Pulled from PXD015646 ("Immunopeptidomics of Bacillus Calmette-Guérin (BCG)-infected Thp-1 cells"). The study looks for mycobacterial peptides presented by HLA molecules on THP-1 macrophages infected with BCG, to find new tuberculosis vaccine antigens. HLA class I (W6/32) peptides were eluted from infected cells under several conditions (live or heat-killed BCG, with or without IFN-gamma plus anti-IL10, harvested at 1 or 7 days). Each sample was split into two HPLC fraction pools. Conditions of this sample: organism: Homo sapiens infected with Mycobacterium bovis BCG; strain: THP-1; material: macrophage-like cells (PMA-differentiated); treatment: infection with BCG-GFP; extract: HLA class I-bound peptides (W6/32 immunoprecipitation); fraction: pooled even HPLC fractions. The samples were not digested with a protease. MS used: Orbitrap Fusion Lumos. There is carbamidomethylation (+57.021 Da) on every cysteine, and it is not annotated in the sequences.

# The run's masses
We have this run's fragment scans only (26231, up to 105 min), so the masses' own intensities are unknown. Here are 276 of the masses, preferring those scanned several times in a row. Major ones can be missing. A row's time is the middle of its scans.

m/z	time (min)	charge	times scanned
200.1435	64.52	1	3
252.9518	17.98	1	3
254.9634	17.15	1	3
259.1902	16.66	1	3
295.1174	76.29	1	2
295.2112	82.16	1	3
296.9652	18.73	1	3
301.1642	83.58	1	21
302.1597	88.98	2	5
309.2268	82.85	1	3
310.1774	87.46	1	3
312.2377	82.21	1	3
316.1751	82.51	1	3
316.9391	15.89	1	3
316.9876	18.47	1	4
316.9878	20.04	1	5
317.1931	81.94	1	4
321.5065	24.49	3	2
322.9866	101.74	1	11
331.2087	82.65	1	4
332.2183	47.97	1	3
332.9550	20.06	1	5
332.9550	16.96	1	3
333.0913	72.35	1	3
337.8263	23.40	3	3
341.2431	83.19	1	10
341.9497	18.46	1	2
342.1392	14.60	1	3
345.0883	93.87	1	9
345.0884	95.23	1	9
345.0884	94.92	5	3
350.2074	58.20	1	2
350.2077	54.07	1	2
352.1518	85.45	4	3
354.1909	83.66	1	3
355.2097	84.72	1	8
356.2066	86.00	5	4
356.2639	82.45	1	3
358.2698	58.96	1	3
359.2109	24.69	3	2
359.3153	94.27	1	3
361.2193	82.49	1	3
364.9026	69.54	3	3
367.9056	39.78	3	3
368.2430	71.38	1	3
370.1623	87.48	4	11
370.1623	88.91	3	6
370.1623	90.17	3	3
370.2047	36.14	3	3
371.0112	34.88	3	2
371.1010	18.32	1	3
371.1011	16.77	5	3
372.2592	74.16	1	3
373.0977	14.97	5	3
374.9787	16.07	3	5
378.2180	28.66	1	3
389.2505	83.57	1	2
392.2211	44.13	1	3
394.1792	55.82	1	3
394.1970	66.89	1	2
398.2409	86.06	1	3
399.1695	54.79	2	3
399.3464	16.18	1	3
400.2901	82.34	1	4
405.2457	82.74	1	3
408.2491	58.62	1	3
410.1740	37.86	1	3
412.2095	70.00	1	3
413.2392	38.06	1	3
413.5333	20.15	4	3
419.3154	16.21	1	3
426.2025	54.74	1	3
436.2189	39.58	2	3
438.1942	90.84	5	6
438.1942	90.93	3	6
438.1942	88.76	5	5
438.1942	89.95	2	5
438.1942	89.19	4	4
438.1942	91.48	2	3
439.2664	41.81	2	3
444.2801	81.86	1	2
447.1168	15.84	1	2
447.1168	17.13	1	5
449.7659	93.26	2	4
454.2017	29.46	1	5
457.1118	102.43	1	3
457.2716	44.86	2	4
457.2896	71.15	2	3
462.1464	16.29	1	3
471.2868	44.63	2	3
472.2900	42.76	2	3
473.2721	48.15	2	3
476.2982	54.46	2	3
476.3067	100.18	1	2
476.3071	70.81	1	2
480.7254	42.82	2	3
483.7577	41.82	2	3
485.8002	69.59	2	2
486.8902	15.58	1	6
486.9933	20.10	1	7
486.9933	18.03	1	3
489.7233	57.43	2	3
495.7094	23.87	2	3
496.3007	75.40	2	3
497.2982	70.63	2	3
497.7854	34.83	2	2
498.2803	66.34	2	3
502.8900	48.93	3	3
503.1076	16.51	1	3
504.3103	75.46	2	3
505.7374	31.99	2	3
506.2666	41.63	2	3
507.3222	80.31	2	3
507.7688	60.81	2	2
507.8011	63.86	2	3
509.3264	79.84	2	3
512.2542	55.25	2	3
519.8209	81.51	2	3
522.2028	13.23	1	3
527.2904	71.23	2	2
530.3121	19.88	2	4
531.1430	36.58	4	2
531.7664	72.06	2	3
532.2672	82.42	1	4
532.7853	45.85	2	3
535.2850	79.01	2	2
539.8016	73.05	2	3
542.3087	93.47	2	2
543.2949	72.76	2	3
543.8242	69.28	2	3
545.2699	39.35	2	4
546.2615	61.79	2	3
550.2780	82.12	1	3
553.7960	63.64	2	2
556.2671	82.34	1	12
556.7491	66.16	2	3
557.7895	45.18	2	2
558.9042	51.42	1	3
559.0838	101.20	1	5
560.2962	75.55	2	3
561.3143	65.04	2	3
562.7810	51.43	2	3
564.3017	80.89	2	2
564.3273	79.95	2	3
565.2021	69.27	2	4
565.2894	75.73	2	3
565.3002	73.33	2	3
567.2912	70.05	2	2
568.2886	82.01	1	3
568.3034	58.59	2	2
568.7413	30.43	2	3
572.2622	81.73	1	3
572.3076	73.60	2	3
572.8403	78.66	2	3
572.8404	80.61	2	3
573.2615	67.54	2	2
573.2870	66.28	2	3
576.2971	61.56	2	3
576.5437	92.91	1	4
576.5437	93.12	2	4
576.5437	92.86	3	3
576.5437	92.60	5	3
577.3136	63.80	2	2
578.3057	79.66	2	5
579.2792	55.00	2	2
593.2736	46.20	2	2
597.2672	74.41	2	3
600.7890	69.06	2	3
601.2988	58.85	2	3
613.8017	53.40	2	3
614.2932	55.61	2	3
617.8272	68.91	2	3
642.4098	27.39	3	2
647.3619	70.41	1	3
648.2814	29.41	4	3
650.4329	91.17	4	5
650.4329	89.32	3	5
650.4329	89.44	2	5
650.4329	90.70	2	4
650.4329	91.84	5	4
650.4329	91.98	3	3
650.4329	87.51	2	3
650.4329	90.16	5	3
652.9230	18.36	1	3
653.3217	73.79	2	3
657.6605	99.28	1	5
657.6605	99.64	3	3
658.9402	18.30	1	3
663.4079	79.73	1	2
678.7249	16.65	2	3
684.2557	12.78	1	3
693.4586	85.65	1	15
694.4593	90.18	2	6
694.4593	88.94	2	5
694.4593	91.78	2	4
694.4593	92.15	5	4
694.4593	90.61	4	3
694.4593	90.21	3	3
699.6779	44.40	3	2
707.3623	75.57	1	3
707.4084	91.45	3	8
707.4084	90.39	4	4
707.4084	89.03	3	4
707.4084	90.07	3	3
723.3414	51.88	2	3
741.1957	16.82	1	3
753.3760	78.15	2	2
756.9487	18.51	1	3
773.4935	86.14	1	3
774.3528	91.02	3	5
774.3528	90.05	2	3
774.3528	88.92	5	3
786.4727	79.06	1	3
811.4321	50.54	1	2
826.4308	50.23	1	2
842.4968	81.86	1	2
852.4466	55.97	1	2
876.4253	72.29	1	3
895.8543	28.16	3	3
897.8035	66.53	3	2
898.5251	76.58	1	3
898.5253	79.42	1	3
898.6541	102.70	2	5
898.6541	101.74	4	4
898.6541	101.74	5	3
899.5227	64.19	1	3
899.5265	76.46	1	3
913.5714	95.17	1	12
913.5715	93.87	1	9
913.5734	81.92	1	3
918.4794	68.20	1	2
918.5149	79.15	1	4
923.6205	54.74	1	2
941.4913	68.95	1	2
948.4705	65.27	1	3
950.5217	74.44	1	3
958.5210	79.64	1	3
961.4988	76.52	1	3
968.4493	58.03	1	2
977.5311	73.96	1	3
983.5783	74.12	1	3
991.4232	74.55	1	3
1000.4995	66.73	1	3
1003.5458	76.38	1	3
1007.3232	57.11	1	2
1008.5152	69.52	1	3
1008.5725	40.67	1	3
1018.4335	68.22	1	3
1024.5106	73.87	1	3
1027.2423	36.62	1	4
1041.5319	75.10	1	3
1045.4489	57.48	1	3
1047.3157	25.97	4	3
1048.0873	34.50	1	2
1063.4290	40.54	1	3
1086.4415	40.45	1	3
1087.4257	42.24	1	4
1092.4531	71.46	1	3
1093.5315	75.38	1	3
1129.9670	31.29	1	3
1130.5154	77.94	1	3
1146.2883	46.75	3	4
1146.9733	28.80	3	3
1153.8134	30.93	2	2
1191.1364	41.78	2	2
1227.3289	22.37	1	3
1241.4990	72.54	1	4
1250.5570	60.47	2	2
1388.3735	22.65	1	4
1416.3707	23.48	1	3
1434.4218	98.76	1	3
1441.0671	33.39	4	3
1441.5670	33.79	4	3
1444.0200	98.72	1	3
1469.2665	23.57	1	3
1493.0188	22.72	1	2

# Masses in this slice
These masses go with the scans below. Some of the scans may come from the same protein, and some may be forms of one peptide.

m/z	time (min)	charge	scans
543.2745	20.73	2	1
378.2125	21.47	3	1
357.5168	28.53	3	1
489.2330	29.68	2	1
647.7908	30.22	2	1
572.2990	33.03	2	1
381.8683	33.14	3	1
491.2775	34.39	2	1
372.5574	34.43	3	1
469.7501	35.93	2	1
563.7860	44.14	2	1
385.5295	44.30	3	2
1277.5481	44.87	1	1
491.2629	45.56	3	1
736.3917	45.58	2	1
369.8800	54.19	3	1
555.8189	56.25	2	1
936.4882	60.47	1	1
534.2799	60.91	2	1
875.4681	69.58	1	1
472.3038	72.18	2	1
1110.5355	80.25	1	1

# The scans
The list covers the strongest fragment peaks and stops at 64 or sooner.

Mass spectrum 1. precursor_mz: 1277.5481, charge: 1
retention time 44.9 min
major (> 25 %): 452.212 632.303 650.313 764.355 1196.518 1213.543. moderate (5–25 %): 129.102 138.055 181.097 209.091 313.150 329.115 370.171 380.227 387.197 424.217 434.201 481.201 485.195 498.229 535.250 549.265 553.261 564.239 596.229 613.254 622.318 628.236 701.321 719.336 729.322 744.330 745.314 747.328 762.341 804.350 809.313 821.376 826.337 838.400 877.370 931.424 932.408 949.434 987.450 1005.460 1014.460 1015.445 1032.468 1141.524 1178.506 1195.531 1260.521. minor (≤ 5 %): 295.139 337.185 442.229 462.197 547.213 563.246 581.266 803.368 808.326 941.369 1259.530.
Interpreted peaks:
* 329.115 = y2+
* 628.236 = y5+
* 826.337 = y7+
* 941.369 = y8+
* 209.091 = b2+
* 337.185 = b3+
* 452.212 = b4+
* 549.265 = b5+
* 650.313 = b6+
* 764.355 = b7+
* 821.376 = b8+
* 949.434 = b9+
* 564.239 = y5-CH4SO+
* 762.341 = y7-CH4SO+
* 808.326 = y7-H2O+
* 809.313 = y7-NH3+
* 877.370 = y8-CH4SO+
* 1005.460 = y9-CH4SO+
* 632.303 = b6-H2O+
* 747.328 = b7-NH3+
* 803.368 = b8-H2O+
* 804.350 = b8-NH3+
* 931.424 = b9-H2O+
* 932.408 = b9-NH3+
* 1032.468 = b10-CH4SO+
* 181.097 = a2+
* 424.217 = a4+
* 622.318 = a6+
* 1213.543 = parent-CH4SO+
* 1259.530 = parent-H2O+
* 1260.521 = parent-NH3+
* 295.139 = internal PTN-H2O
* 313.150 = internal PTN
* 370.171 = internal PTNG
* 442.229 = internal KDPT
* 498.229 = internal PTNGQ
Assignment: [-17.0265]-QPKDPTNGQM[+15.9949]Y [confident, 99%]

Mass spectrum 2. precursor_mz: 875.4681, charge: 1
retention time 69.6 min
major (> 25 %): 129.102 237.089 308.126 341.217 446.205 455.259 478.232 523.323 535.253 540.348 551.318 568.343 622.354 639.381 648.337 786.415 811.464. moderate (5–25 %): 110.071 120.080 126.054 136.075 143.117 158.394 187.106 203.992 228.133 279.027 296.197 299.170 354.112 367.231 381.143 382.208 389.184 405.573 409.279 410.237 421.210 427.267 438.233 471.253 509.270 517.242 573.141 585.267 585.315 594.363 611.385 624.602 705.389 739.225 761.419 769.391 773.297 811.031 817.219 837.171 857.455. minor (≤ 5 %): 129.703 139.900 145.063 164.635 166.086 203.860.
Interpreted peaks:
* 237.089 = y2+
* 308.126 = y3+
* 421.210 = y4+
* 478.232 = y5+
* 535.253 = y6+
* 648.337 = y7+
* 761.419 = y8+
* 228.133 = b2+
* 341.217 = b3+
* 455.259 = b5+
* 568.343 = b6+
* 639.381 = b7+
* 786.415 = b8+
* 471.253 = y6-CH4SO+
* 438.233 = b5-NH3+
* 551.318 = b6-NH3+
* 622.354 = b7-NH3+
* 769.391 = b8-NH3+
* 427.267 = a5+
* 540.348 = a6+
* 611.385 = a7+
* 811.464 = parent-CH4SO+
* 857.455 = parent-H2O+
* 299.170 = internal GGLA
* 389.184 = internal GLAM[+15.9949]
Assignment: NLIGGLAM[+15.9949]A [confident, 99%]

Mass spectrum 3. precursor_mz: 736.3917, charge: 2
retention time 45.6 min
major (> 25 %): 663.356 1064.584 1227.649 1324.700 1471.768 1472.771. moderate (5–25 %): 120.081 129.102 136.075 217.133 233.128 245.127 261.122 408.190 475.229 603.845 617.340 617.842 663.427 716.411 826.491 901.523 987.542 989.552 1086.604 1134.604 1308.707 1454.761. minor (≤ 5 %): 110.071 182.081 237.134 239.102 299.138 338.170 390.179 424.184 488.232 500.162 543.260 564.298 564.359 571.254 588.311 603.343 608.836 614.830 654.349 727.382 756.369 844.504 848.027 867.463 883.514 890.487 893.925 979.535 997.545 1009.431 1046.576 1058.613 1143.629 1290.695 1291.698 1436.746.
Interpreted peaks:
* 182.081 = y1+
* 239.102 = y2+
* 338.170 = y3+
* 475.229 = y4+
* 588.311 = y5+
* 716.411 = y6+
* 844.504 = y7+
* 901.523 = y8+
* 1064.584 = y9+
* 1227.649 = y10+
* 1324.700 = y11+
* 245.127 = b2+
* 408.190 = b3+
* 571.254 = b4+
* 756.369 = b6+
* 997.545 = b8+
* 1134.604 = b9+
* 617.340 = b10++
* 1290.695 = b11+
* 390.179 = b3-H2O+
* 979.535 = b8-H2O+
* 217.133 = a2+
* 543.260 = a4+
* 727.382 = parent-H2O++
* 1471.768 = parent+
* 233.128 = internal PY-CO
* 237.134 = internal HV
* 261.122 = internal PY
* 424.184 = internal PYY
* 110.071 = imm H
* 120.081 = imm F
* 136.075 = imm Y
* 1291.698 = b11+ M+1
* 1472.771 = parent+ M+1
Assignment: FPYYGKKLHVGY [confident, 99%]

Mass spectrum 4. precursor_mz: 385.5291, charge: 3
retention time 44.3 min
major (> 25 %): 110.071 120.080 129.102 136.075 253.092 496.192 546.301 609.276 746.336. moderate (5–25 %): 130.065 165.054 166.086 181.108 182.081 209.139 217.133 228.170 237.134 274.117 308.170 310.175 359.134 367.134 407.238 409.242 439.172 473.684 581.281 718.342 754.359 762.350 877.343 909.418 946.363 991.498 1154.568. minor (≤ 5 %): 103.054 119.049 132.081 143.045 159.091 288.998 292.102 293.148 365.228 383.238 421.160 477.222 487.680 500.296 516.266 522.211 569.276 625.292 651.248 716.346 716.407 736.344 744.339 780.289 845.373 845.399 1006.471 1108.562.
Interpreted peaks:
* 182.081 = y1+
* 310.175 = y2+
* 409.242 = y3+
* 546.301 = y4+
* 716.407 = y6+
* 253.092 = b2+
* 439.172 = b3+
* 496.192 = b4+
* 609.276 = b5+
* 746.336 = b6+
* 845.399 = b7+
* 293.148 = y2-NH3+
* 421.160 = b3-H2O+
* 581.281 = a5+
* 718.342 = a6+
* 1154.568 = parent+
* 209.139 = internal HV-CO
* 228.170 = internal VK
* 237.134 = internal HV
* 308.170 = internal GIH
* 359.134 = internal DWG
* 365.228 = internal HVK
* 407.238 = internal GIHV
* 110.071 = imm H
* 136.075 = imm Y
* 159.091 = imm W
Assignment: HDWGIHVKY [confident, 99%]

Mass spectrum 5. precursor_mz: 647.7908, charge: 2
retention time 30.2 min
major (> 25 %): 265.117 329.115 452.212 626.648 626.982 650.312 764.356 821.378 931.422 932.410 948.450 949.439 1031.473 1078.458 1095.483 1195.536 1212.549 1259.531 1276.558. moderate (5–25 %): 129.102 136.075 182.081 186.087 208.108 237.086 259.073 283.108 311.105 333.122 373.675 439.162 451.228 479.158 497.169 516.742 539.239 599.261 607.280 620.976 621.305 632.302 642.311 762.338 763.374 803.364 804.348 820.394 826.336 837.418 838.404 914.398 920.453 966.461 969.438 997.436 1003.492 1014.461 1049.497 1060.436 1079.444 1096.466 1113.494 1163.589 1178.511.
Against scan 1, the neutral mass is about 17.03 Da heavier. The peaks in common include scan 1's y2+ and y7+. Shifted by that mass: scan 1's b8+ to 838.404, b9+ to 966.461.
Interpreted peaks:
* 182.081 = y1+
* 329.115 = y2+
* 826.336 = y7+
* 838.404 = b8+
* 966.461 = b9+
* 1113.494 = b10+
* 265.117 = y2-CH4SO+
* 311.105 = y2-H2O+
* 439.162 = y3-H2O+
* 497.169 = y4-NH3+
* 762.338 = y7-CH4SO+
* 208.108 = b2-H2O+
* 451.228 = b4-H2O+
* 452.212 = b4-NH3+
* 650.312 = b6-NH3+
* 763.374 = b7-H2O+
* 764.356 = b7-NH3+
* 820.394 = b8-H2O+
* 821.378 = b8-NH3+
* 948.450 = b9-H2O+
* 949.439 = b9-NH3+
* 1049.497 = b10-CH4SO+
* 1095.483 = b10-H2O+
* 1096.466 = b10-NH3+
* 333.122 = internal GQM[+15.9949]
* 136.075 = imm Y
Assignment: QPKDPTNGQM[+15.9949]Y [fairly confident, 90%]

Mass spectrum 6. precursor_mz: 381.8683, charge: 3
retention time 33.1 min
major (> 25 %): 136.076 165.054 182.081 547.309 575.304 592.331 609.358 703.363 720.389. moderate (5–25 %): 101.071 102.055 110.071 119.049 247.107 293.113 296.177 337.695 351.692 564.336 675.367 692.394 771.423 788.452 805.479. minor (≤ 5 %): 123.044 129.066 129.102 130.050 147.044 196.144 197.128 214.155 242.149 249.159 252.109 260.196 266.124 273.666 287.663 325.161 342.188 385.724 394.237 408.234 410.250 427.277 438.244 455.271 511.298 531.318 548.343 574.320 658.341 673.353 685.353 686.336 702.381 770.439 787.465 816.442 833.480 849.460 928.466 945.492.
Interpreted peaks:
* 182.081 = y1+
* 342.188 = b3+
* 455.271 = b4+
* 592.331 = b5+
* 720.389 = b6+
* 833.480 = b7+
* 293.113 = y2-H2O+
* 325.161 = b3-NH3+
* 438.244 = b4-NH3+
* 574.320 = b5-H2O+
* 575.304 = b5-NH3+
* 287.663 = b5-H2O++
* 702.381 = b6-H2O+
* 703.363 = b6-NH3+
* 351.692 = b6-H2O++
* 816.442 = b7-NH3+
* 408.234 = b7-H2O++
* 945.492 = b8-NH3+
* 101.071 = a1+
* 427.277 = a4+
* 564.336 = a5+
* 692.394 = a6+
* 805.479 = a7+
* 214.155 = internal QI-CO
* 242.149 = internal QI
* 266.124 = internal HQ
* 102.055 = imm E
* 110.071 = imm H
* 136.076 = imm Y
Assignment: QGRIHQIEY [confident, 99%]

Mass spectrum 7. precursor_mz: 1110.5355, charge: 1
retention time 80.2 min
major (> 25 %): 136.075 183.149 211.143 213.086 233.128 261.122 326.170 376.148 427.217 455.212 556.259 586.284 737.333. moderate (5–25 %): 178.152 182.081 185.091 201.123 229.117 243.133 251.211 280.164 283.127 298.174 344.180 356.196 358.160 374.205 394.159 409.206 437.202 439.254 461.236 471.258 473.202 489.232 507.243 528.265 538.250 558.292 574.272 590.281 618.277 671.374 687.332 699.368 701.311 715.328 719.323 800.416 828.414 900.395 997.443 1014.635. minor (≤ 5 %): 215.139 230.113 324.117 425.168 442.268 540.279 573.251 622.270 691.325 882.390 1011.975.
Interpreted peaks:
* 182.081 = y1+
* 283.127 = y2+
* 737.333 = y6+
* 900.395 = y7+
* 997.443 = y8+
* 211.143 = b2+
* 374.205 = b3+
* 471.258 = b4+
* 586.284 = b5+
* 699.368 = b6+
* 828.414 = b7+
* 394.159 = y3-H2O+
* 507.243 = y4-H2O+
* 622.270 = y5-H2O+
* 719.323 = y6-H2O+
* 882.390 = y7-H2O+
* 183.149 = a2+
* 558.292 = a5+
* 671.374 = a6+
* 800.416 = a7+
* 326.170 = internal PDL
* 344.180 = internal LET
* 358.160 = internal DLE
* 376.148 = internal YPD
* 455.212 = internal PDLE
* 473.202 = internal PYPD
* 489.232 = internal YPDL
* 556.259 = internal PDLET
* 715.328 = internal PYPDLE
* 136.075 = imm Y
Assignment: LPYPDLETY [confident, 99%]

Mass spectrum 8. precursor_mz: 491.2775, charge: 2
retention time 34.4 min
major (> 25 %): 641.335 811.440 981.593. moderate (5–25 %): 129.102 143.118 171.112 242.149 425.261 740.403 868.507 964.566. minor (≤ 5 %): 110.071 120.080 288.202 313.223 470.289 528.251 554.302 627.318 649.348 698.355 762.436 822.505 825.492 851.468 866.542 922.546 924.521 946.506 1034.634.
Interpreted peaks:
* 288.202 = y2+
* 425.261 = y3+
* 554.302 = y4+
* 641.335 = y5+
* 740.403 = y6+
* 811.440 = y7+
* 924.521 = y8+
* 171.112 = b2+
* 242.149 = b3+
* 143.118 = a2+
* 110.071 = imm H
Assignment: GLAVSEHRL [confident, 99%]

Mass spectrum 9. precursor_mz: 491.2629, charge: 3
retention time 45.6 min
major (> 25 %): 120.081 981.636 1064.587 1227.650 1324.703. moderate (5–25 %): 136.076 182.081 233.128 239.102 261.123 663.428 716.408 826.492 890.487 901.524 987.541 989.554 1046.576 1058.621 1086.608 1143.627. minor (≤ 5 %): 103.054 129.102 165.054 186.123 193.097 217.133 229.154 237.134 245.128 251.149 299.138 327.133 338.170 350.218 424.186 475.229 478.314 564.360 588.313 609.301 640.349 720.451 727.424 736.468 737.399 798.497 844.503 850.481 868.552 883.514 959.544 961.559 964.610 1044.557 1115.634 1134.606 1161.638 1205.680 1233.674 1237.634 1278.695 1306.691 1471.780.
The same neutral mass as scan 3, at another charge and at about the same time. The peaks in common include that scan's y4+, y5+, y6+, y7+, y8+, y9+, y10+ and y11+.
Interpreted peaks:
* 182.081 = y1+
* 239.102 = y2+
* 338.170 = y3+
* 475.229 = y4+
* 588.313 = y5+
* 716.408 = y6+
* 844.503 = y7+
* 901.524 = y8+
* 1064.587 = y9+
* 1227.650 = y10+
* 1324.703 = y11+
* 245.128 = b2+
* 1134.606 = b9+
* 1233.674 = b10+
* 217.133 = a2+
* 1205.680 = a10+
* 186.123 = internal GK
* 233.128 = internal PY-CO
* 237.134 = internal HV
* 251.149 = internal LH
* 261.123 = internal PY
* 299.138 = internal YY-CO
* 327.133 = internal YY
* 350.218 = internal LHV
* 424.186 = internal PYY
* 478.314 = internal KLHV
* 609.301 = internal PYYGK
* 737.399 = internal PYYGKK
* 120.081 = imm F
* 136.076 = imm Y
Assignment: FPYYGKKLHVGY [confident, 99%]

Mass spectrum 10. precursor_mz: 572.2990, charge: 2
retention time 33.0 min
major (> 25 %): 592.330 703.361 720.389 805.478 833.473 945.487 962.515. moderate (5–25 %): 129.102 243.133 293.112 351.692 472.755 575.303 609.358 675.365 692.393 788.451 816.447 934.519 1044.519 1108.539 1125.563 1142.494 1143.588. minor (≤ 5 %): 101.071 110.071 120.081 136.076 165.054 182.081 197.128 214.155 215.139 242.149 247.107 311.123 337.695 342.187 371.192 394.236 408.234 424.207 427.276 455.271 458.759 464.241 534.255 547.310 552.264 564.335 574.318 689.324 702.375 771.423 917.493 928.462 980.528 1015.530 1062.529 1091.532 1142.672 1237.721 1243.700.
The same neutral mass as scan 6, in a different charge state and at about the same time. Shared peaks include scan 6's b3+, b4+, b5+, b6+, b7+ and y1+.
Interpreted peaks:
* 182.081 = y1+
* 311.123 = y2+
* 424.207 = y3+
* 552.264 = y4+
* 689.324 = y5+
* 1015.530 = y8+
* 342.187 = b3+
* 455.271 = b4+
* 592.330 = b5+
* 720.389 = b6+
* 833.473 = b7+
* 962.515 = b8+
* 293.112 = y2-H2O+
* 534.255 = y4-H2O+
* 574.318 = b5-H2O+
* 575.303 = b5-NH3+
* 702.375 = b6-H2O+
* 703.361 = b6-NH3+
* 351.692 = b6-H2O++
* 816.447 = b7-NH3+
* 408.234 = b7-H2O++
* 945.487 = b8-NH3+
* 472.755 = b8-H2O++
* 101.071 = a1+
* 427.276 = a4+
* 564.335 = a5+
* 692.393 = a6+
* 805.478 = a7+
* 934.519 = a8+
* 1143.588 = parent+
* 214.155 = internal QI-CO
* 215.139 = internal IE-CO
* 242.149 = internal QI
* 243.133 = internal IE
* 371.192 = internal QIE
* 110.071 = imm H
* 136.076 = imm Y
Assignment: QGRIHQIEY [confident, 99%]

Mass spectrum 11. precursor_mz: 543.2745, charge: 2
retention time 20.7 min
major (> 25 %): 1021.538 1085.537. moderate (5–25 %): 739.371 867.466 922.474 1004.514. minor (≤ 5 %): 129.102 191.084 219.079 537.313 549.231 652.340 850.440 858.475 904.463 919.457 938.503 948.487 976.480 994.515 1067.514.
Interpreted peaks:
* 537.313 = y4+
* 652.340 = y5+
* 739.371 = y6+
* 867.466 = y7+
* 938.503 = y8+
* 219.079 = b2+
* 549.231 = b5+
* 904.463 = b8+
* 850.440 = y7-NH3+
* 191.084 = a2+
* 1085.537 = parent+
Assignment: M[+15.9949]AKSDKARY [confident, 99%]

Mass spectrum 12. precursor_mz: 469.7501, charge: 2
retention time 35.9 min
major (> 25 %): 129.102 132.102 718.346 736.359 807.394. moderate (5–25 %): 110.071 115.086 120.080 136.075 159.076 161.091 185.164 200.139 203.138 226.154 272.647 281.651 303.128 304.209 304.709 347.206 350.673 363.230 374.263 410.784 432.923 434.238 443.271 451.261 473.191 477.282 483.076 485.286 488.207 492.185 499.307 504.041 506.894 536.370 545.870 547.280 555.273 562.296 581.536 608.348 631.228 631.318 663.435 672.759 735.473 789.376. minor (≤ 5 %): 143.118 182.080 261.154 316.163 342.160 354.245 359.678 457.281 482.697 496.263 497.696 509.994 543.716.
Interpreted peaks:
* 132.102 = y1+
* 203.138 = y2+
* 200.139 = b2+
* 347.206 = b3+
* 434.238 = b4+
* 562.296 = b5+
* 281.651 = b5++
* 736.359 = b7+
* 807.394 = b8+
* 272.647 = b5-H2O++
* 631.318 = b6-H2O+
* 316.163 = b6-H2O++
* 718.346 = b7-H2O+
* 359.678 = b7-H2O++
* 303.128 = internal SQS
* 120.080 = imm F
Assignment: KAFSQSSAL [confident, 99%]

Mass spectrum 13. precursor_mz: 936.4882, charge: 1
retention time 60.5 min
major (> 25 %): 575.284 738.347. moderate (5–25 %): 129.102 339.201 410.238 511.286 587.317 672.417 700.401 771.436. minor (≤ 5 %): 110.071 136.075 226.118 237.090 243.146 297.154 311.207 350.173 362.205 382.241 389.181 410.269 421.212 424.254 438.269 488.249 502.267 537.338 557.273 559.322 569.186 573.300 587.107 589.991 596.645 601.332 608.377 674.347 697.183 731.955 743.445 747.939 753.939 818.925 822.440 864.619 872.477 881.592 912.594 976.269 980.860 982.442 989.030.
Interpreted peaks:
* 237.090 = y2+
* 350.173 = y3+
* 421.212 = y4+
* 575.284 = y6+
* 738.347 = y7+
* 362.205 = b3+
* 587.317 = b6+
* 700.401 = b7+
* 771.436 = b8+
* 511.286 = y6-CH4SO+
* 674.347 = y7-CH4SO+
* 559.322 = a6+
* 743.445 = a8+
* 226.118 = internal PGA
* 339.201 = internal PGAI
* 389.181 = internal YPGA
* 410.238 = internal PGAIA
* 136.075 = imm Y
Assignment: VVYPGAIAM[+15.9949] [confident, 99%]

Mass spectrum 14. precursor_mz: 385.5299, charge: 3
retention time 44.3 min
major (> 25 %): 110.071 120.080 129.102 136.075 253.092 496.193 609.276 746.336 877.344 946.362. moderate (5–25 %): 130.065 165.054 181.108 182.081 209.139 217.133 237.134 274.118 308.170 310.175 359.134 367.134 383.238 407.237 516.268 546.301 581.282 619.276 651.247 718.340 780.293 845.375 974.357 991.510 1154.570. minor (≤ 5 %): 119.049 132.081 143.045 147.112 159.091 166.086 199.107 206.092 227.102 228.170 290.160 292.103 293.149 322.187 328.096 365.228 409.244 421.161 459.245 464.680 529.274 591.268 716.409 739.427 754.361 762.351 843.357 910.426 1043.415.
The same precursor as scan 4 and at about the same time. Shared peaks include that scan's b4+, b5+, b6+, y1+, y2+, y3+, y4+ and y6+.
Interpreted peaks:
* 182.081 = y1+
* 310.175 = y2+
* 409.244 = y3+
* 546.301 = y4+
* 716.409 = y6+
* 253.092 = b2+
* 496.193 = b4+
* 609.276 = b5+
* 746.336 = b6+
* 293.149 = y2-NH3+
* 529.274 = y4-NH3+
* 421.161 = b3-H2O+
* 591.268 = b5-H2O+
* 581.282 = a5+
* 718.340 = a6+
* 1154.570 = parent+
* 209.139 = internal HV-CO
* 228.170 = internal VK
* 237.134 = internal HV
* 308.170 = internal GIH
* 359.134 = internal DWG
* 365.228 = internal HVK
* 407.237 = internal GIHV
* 110.071 = imm H
* 136.075 = imm Y
* 159.091 = imm W
Assignment: HDWGIHVKY [confident, 99%]

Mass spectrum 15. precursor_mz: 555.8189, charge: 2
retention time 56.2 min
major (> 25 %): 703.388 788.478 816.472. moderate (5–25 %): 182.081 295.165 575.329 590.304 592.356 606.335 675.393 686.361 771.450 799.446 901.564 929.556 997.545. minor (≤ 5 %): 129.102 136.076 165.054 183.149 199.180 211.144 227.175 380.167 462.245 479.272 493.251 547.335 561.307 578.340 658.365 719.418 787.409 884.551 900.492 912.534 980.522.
Interpreted peaks:
* 182.081 = y1+
* 295.165 = y2+
* 787.409 = y6+
* 900.492 = y7+
* 997.545 = y8+
* 211.144 = b2+
* 575.329 = b5+
* 703.388 = b6+
* 816.472 = b7+
* 929.556 = b8+
* 980.522 = y8-NH3+
* 686.361 = b6-NH3+
* 799.446 = b7-NH3+
* 912.534 = b8-NH3+
* 183.149 = a2+
* 547.335 = a5+
* 675.393 = a6+
* 788.478 = a7+
* 901.564 = a8+
* 199.180 = internal II-CO
* 227.175 = internal II
* 380.167 = internal NHQ
* 462.245 = internal PINH
* 493.251 = internal INHQ
* 590.304 = internal PINHQ
* 136.076 = imm Y
Assignment: LPINHQIIY [fairly confident, 95%]

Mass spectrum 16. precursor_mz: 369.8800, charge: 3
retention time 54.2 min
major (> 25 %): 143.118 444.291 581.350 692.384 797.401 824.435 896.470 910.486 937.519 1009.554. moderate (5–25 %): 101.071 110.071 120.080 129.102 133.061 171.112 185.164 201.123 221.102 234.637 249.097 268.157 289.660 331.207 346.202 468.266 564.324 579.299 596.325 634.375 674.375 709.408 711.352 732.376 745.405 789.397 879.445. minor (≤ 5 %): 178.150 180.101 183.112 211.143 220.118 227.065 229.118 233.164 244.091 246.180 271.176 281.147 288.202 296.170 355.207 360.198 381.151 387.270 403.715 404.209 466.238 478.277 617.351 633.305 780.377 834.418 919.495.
Interpreted peaks:
* 288.202 = y2+
* 387.270 = y3+
* 444.291 = y4+
* 581.350 = y5+
* 709.408 = y6+
* 355.207 = y6++
* 824.435 = y7+
* 937.519 = y8+
* 171.112 = b2+
* 271.176 = y2-NH3+
* 564.324 = y5-NH3+
* 692.384 = y6-NH3+
* 403.715 = y7-H2O++
* 404.209 = y7-NH3++
* 143.118 = a2+
* 201.123 = internal LD-CO
* 229.118 = internal LD
* 244.091 = internal DQ
* 381.151 = internal DQH
* 101.071 = imm Q
* 110.071 = imm H
Assignment: GLLDQHGVRL [confident, 99%]

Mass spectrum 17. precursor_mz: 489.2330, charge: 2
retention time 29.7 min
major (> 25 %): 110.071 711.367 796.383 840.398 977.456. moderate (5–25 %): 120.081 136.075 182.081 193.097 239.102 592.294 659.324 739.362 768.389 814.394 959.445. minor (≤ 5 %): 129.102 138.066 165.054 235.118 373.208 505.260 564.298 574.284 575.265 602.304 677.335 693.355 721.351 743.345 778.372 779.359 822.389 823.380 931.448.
Interpreted peaks:
* 182.081 = y1+
* 239.102 = y2+
* 743.345 = y7+
* 840.398 = y8+
* 235.118 = b2+
* 505.260 = b5+
* 592.294 = b6+
* 739.362 = b7+
* 796.383 = b8+
* 822.389 = y8-H2O+
* 373.208 = b3-H2O+
* 574.284 = b6-H2O+
* 575.265 = b6-NH3+
* 721.351 = b7-H2O+
* 778.372 = b8-H2O+
* 779.359 = b8-NH3+
* 564.298 = a6+
* 711.367 = a7+
* 768.389 = a8+
* 977.456 = parent+
* 602.304 = internal PRGGSF
* 110.071 = imm H
* 120.081 = imm F
* 136.075 = imm Y
Assignment: HPRGGSFGY [confident, 99%]

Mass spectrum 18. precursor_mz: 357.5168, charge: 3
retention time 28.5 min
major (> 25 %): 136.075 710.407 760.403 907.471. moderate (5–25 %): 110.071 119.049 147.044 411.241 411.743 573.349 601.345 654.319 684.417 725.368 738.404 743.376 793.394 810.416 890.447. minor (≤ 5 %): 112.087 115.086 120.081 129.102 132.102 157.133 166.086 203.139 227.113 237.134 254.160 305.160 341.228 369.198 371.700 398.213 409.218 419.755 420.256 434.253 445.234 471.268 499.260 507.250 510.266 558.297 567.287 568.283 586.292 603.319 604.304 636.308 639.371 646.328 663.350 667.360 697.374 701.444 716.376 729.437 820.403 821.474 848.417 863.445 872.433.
Interpreted peaks:
* 166.086 = y1+
* 409.218 = y3+
* 510.266 = y4+
* 567.287 = y5+
* 654.319 = y6+
* 810.416 = y7+
* 907.471 = y8+
* 305.160 = y2-NH3+
* 636.308 = y6-H2O+
* 793.394 = y7-NH3+
* 890.447 = y8-NH3+
* 445.234 = y8-H2O++
* 254.160 = internal PR
* 398.213 = internal PRSG
* 499.260 = internal PRSGT
* 586.292 = internal PRSGTS
* 112.087 = imm R-NH3
* 120.081 = imm F
* 136.075 = imm Y
Assignment: YPRSGTSRF [confident, 99%]

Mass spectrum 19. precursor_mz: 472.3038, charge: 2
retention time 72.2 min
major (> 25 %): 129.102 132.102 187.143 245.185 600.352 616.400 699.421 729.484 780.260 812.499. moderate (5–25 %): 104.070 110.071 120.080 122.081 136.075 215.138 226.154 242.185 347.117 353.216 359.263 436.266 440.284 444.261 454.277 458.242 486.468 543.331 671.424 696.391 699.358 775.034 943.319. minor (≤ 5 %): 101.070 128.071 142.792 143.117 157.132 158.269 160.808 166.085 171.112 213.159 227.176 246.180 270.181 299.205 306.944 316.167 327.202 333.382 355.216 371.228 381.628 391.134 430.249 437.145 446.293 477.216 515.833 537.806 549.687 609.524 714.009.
Interpreted peaks:
* 132.102 = y1+
* 245.185 = y2+
* 242.185 = b2+
* 444.261 = b4+
* 543.331 = b5+
* 600.352 = b6+
* 699.421 = b7+
* 812.499 = b8+
* 227.176 = y2-H2O+
* 355.216 = b3-H2O+
* 671.424 = a7+
* 270.181 = internal GVL
* 316.167 = internal LMA
* 327.202 = internal AVGV
Assignment: KLMAVGVLL [confident, 99%]

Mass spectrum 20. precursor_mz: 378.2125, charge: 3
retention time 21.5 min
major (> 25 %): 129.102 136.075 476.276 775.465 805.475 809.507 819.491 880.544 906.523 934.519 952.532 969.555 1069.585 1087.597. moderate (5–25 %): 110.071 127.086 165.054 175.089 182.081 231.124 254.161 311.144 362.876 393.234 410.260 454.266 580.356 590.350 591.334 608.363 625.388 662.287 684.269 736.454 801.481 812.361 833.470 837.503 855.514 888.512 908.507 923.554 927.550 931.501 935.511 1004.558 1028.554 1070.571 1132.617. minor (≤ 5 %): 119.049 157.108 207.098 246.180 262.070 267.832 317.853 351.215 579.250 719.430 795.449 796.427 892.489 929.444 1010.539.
Interpreted peaks:
* 182.081 = y1+
* 254.161 = b2+
* 410.260 = b3+
* 608.363 = b5+
* 736.454 = b6+
* 837.503 = b7+
* 476.276 = b8++
* 393.234 = b3-NH3+
* 590.350 = b5-H2O+
* 591.334 = b5-NH3+
* 719.430 = b6-NH3+
* 819.491 = b7-H2O+
* 934.519 = b8-NH3+
* 809.507 = a7+
* 1132.617 = parent+
* 351.215 = internal PRP
* 580.356 = internal PRPTK
* 136.075 = imm Y
Assignment: RPRPTKTNY [confident, 99%]

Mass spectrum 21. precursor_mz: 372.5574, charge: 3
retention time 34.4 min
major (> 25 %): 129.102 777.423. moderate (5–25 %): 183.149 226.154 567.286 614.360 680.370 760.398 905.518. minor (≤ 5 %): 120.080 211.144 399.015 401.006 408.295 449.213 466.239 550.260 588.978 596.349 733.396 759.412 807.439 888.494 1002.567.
Interpreted peaks:
* 466.239 = y3+
* 567.286 = y4+
* 680.370 = y5+
* 777.423 = y6+
* 905.518 = y7+
* 1002.567 = y8+
* 211.144 = b2+
* 449.213 = y3-NH3+
* 550.260 = y4-NH3+
* 759.412 = y6-H2O+
* 760.398 = y6-NH3+
* 888.494 = y7-NH3+
* 183.149 = a2+
* 226.154 = internal PK
* 596.349 = internal PITQR
Assignment: IPKPITQRY [confident, 99%]

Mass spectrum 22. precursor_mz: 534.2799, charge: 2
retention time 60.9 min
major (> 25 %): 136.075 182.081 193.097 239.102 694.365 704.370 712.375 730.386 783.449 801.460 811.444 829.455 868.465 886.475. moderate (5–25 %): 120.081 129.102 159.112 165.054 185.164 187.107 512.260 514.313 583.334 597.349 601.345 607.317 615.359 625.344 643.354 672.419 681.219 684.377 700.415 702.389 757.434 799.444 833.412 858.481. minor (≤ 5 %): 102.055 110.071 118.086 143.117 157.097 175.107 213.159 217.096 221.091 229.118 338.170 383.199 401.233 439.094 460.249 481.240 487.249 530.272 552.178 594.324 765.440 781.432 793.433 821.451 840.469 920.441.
Interpreted peaks:
* 182.081 = y1+
* 239.102 = y2+
* 338.170 = y3+
* 383.199 = b3+
* 530.272 = b4+
* 643.354 = b5+
* 730.386 = b6+
* 829.455 = b7+
* 886.475 = b8+
* 221.091 = y2-H2O+
* 512.260 = b4-H2O+
* 625.344 = b5-H2O+
* 712.375 = b6-H2O+
* 811.444 = b7-H2O+
* 868.465 = b8-H2O+
* 102.055 = a1+
* 615.359 = a5+
* 702.389 = a6+
* 801.460 = a7+
* 858.481 = a8+
* 129.102 = internal VG-CO
* 157.097 = internal VG
* 159.112 = internal SV-CO
* 187.107 = internal SV
* 514.313 = internal PRFI
* 601.345 = internal PRFIS
* 700.415 = internal PRFISV
* 120.081 = imm F
* 136.075 = imm Y
Assignment: EPRFISVGY [confident, 99%]

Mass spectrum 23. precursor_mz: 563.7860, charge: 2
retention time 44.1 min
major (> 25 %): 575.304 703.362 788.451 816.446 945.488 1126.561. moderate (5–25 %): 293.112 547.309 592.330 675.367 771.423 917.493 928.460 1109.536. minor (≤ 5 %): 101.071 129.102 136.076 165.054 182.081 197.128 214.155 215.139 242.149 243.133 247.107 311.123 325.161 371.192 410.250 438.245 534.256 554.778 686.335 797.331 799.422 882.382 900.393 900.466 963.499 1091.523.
Against scan 6, this peptide measures about 17.03 Da lighter. Shared peaks include that scan's y1+. Moved by the same mass: scan 6's b3+ to 325.161, b4+ to 438.245, b5+ to 575.304, b6+ to 703.362, b7+ to 816.446.
Interpreted peaks:
* 182.081 = y1+
* 311.123 = y2+
* 325.161 = b3+
* 438.245 = b4+
* 575.304 = b5+
* 703.362 = b6+
* 816.446 = b7+
* 945.488 = b8+
* 293.112 = y2-H2O+
* 534.256 = y4-H2O+
* 686.335 = b6-NH3+
* 799.422 = b7-NH3+
* 928.460 = b8-NH3+
* 410.250 = a4+
* 547.309 = a5+
* 675.367 = a6+
* 788.451 = a7+
* 917.493 = a8+
* 554.778 = parent-H2O++
* 1126.561 = parent+
* 214.155 = internal QI-CO
* 215.139 = internal IE-CO
* 242.149 = internal QI
* 243.133 = internal IE
* 371.192 = internal QIE
* 101.071 = imm Q
* 136.076 = imm Y
Assignment: [-17.0265]-QGRIHQIEY [confident, 99%]

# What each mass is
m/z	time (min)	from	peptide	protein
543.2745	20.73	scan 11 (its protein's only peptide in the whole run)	M[+15.9949]AKSDKARY	HMGB2 (rests on one peptide)
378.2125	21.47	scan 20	RPRPTKTNY	ZC3H7A
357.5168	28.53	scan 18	YPRSGTSRF	NAV3
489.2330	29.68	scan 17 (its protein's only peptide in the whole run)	HPRGGSFGY	EMP3 (rests on one peptide)
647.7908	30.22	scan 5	QPKDPTNGQM[+15.9949]Y	UBE4A
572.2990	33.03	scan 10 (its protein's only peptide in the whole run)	QGRIHQIEY	PSMA1 (rests on one peptide)
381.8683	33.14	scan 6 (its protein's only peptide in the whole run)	QGRIHQIEY	PSMA1 (rests on one peptide)
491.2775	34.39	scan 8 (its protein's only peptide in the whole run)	GLAVSEHRL	PTOV1 (rests on one peptide)
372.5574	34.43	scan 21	IPKPITQRY	NAV3
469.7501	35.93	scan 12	KAFSQSSAL	ZNF354A (or a close relative)
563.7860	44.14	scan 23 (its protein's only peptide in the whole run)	[-17.0265]-QGRIHQIEY	PSMA1 (rests on one peptide)
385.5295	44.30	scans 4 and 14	HDWGIHVKY	RIGI
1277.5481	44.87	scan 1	[-17.0265]-QPKDPTNGQM[+15.9949]Y	UBE4A
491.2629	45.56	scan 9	FPYYGKKLHVGY	ATP1B3
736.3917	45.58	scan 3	FPYYGKKLHVGY	ATP1B3
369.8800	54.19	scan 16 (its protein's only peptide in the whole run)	GLLDQHGVRL	PRXL2B (rests on one peptide)
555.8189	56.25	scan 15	LPINHQIIY	PSMD7
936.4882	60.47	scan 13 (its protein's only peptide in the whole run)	VVYPGAIAM[+15.9949]	SOX5 (rests on one peptide)
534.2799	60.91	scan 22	EPRFISVGY	HLA-B (or a close relative)
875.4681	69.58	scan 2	NLIGGLAM[+15.9949]A	S100A11
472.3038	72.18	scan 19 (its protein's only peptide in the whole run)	KLMAVGVLL	SNX19 (rests on one peptide)
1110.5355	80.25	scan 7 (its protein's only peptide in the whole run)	LPYPDLETY	AMPD3 (rests on one peptide)

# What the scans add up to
- Scans 18 and 21: 2 peptides of Neuron navigator 3 (NAV3, Q8IVL0, Homo sapiens). These scans cover residues 763-771 and 2034-2042 of its 2385 residues.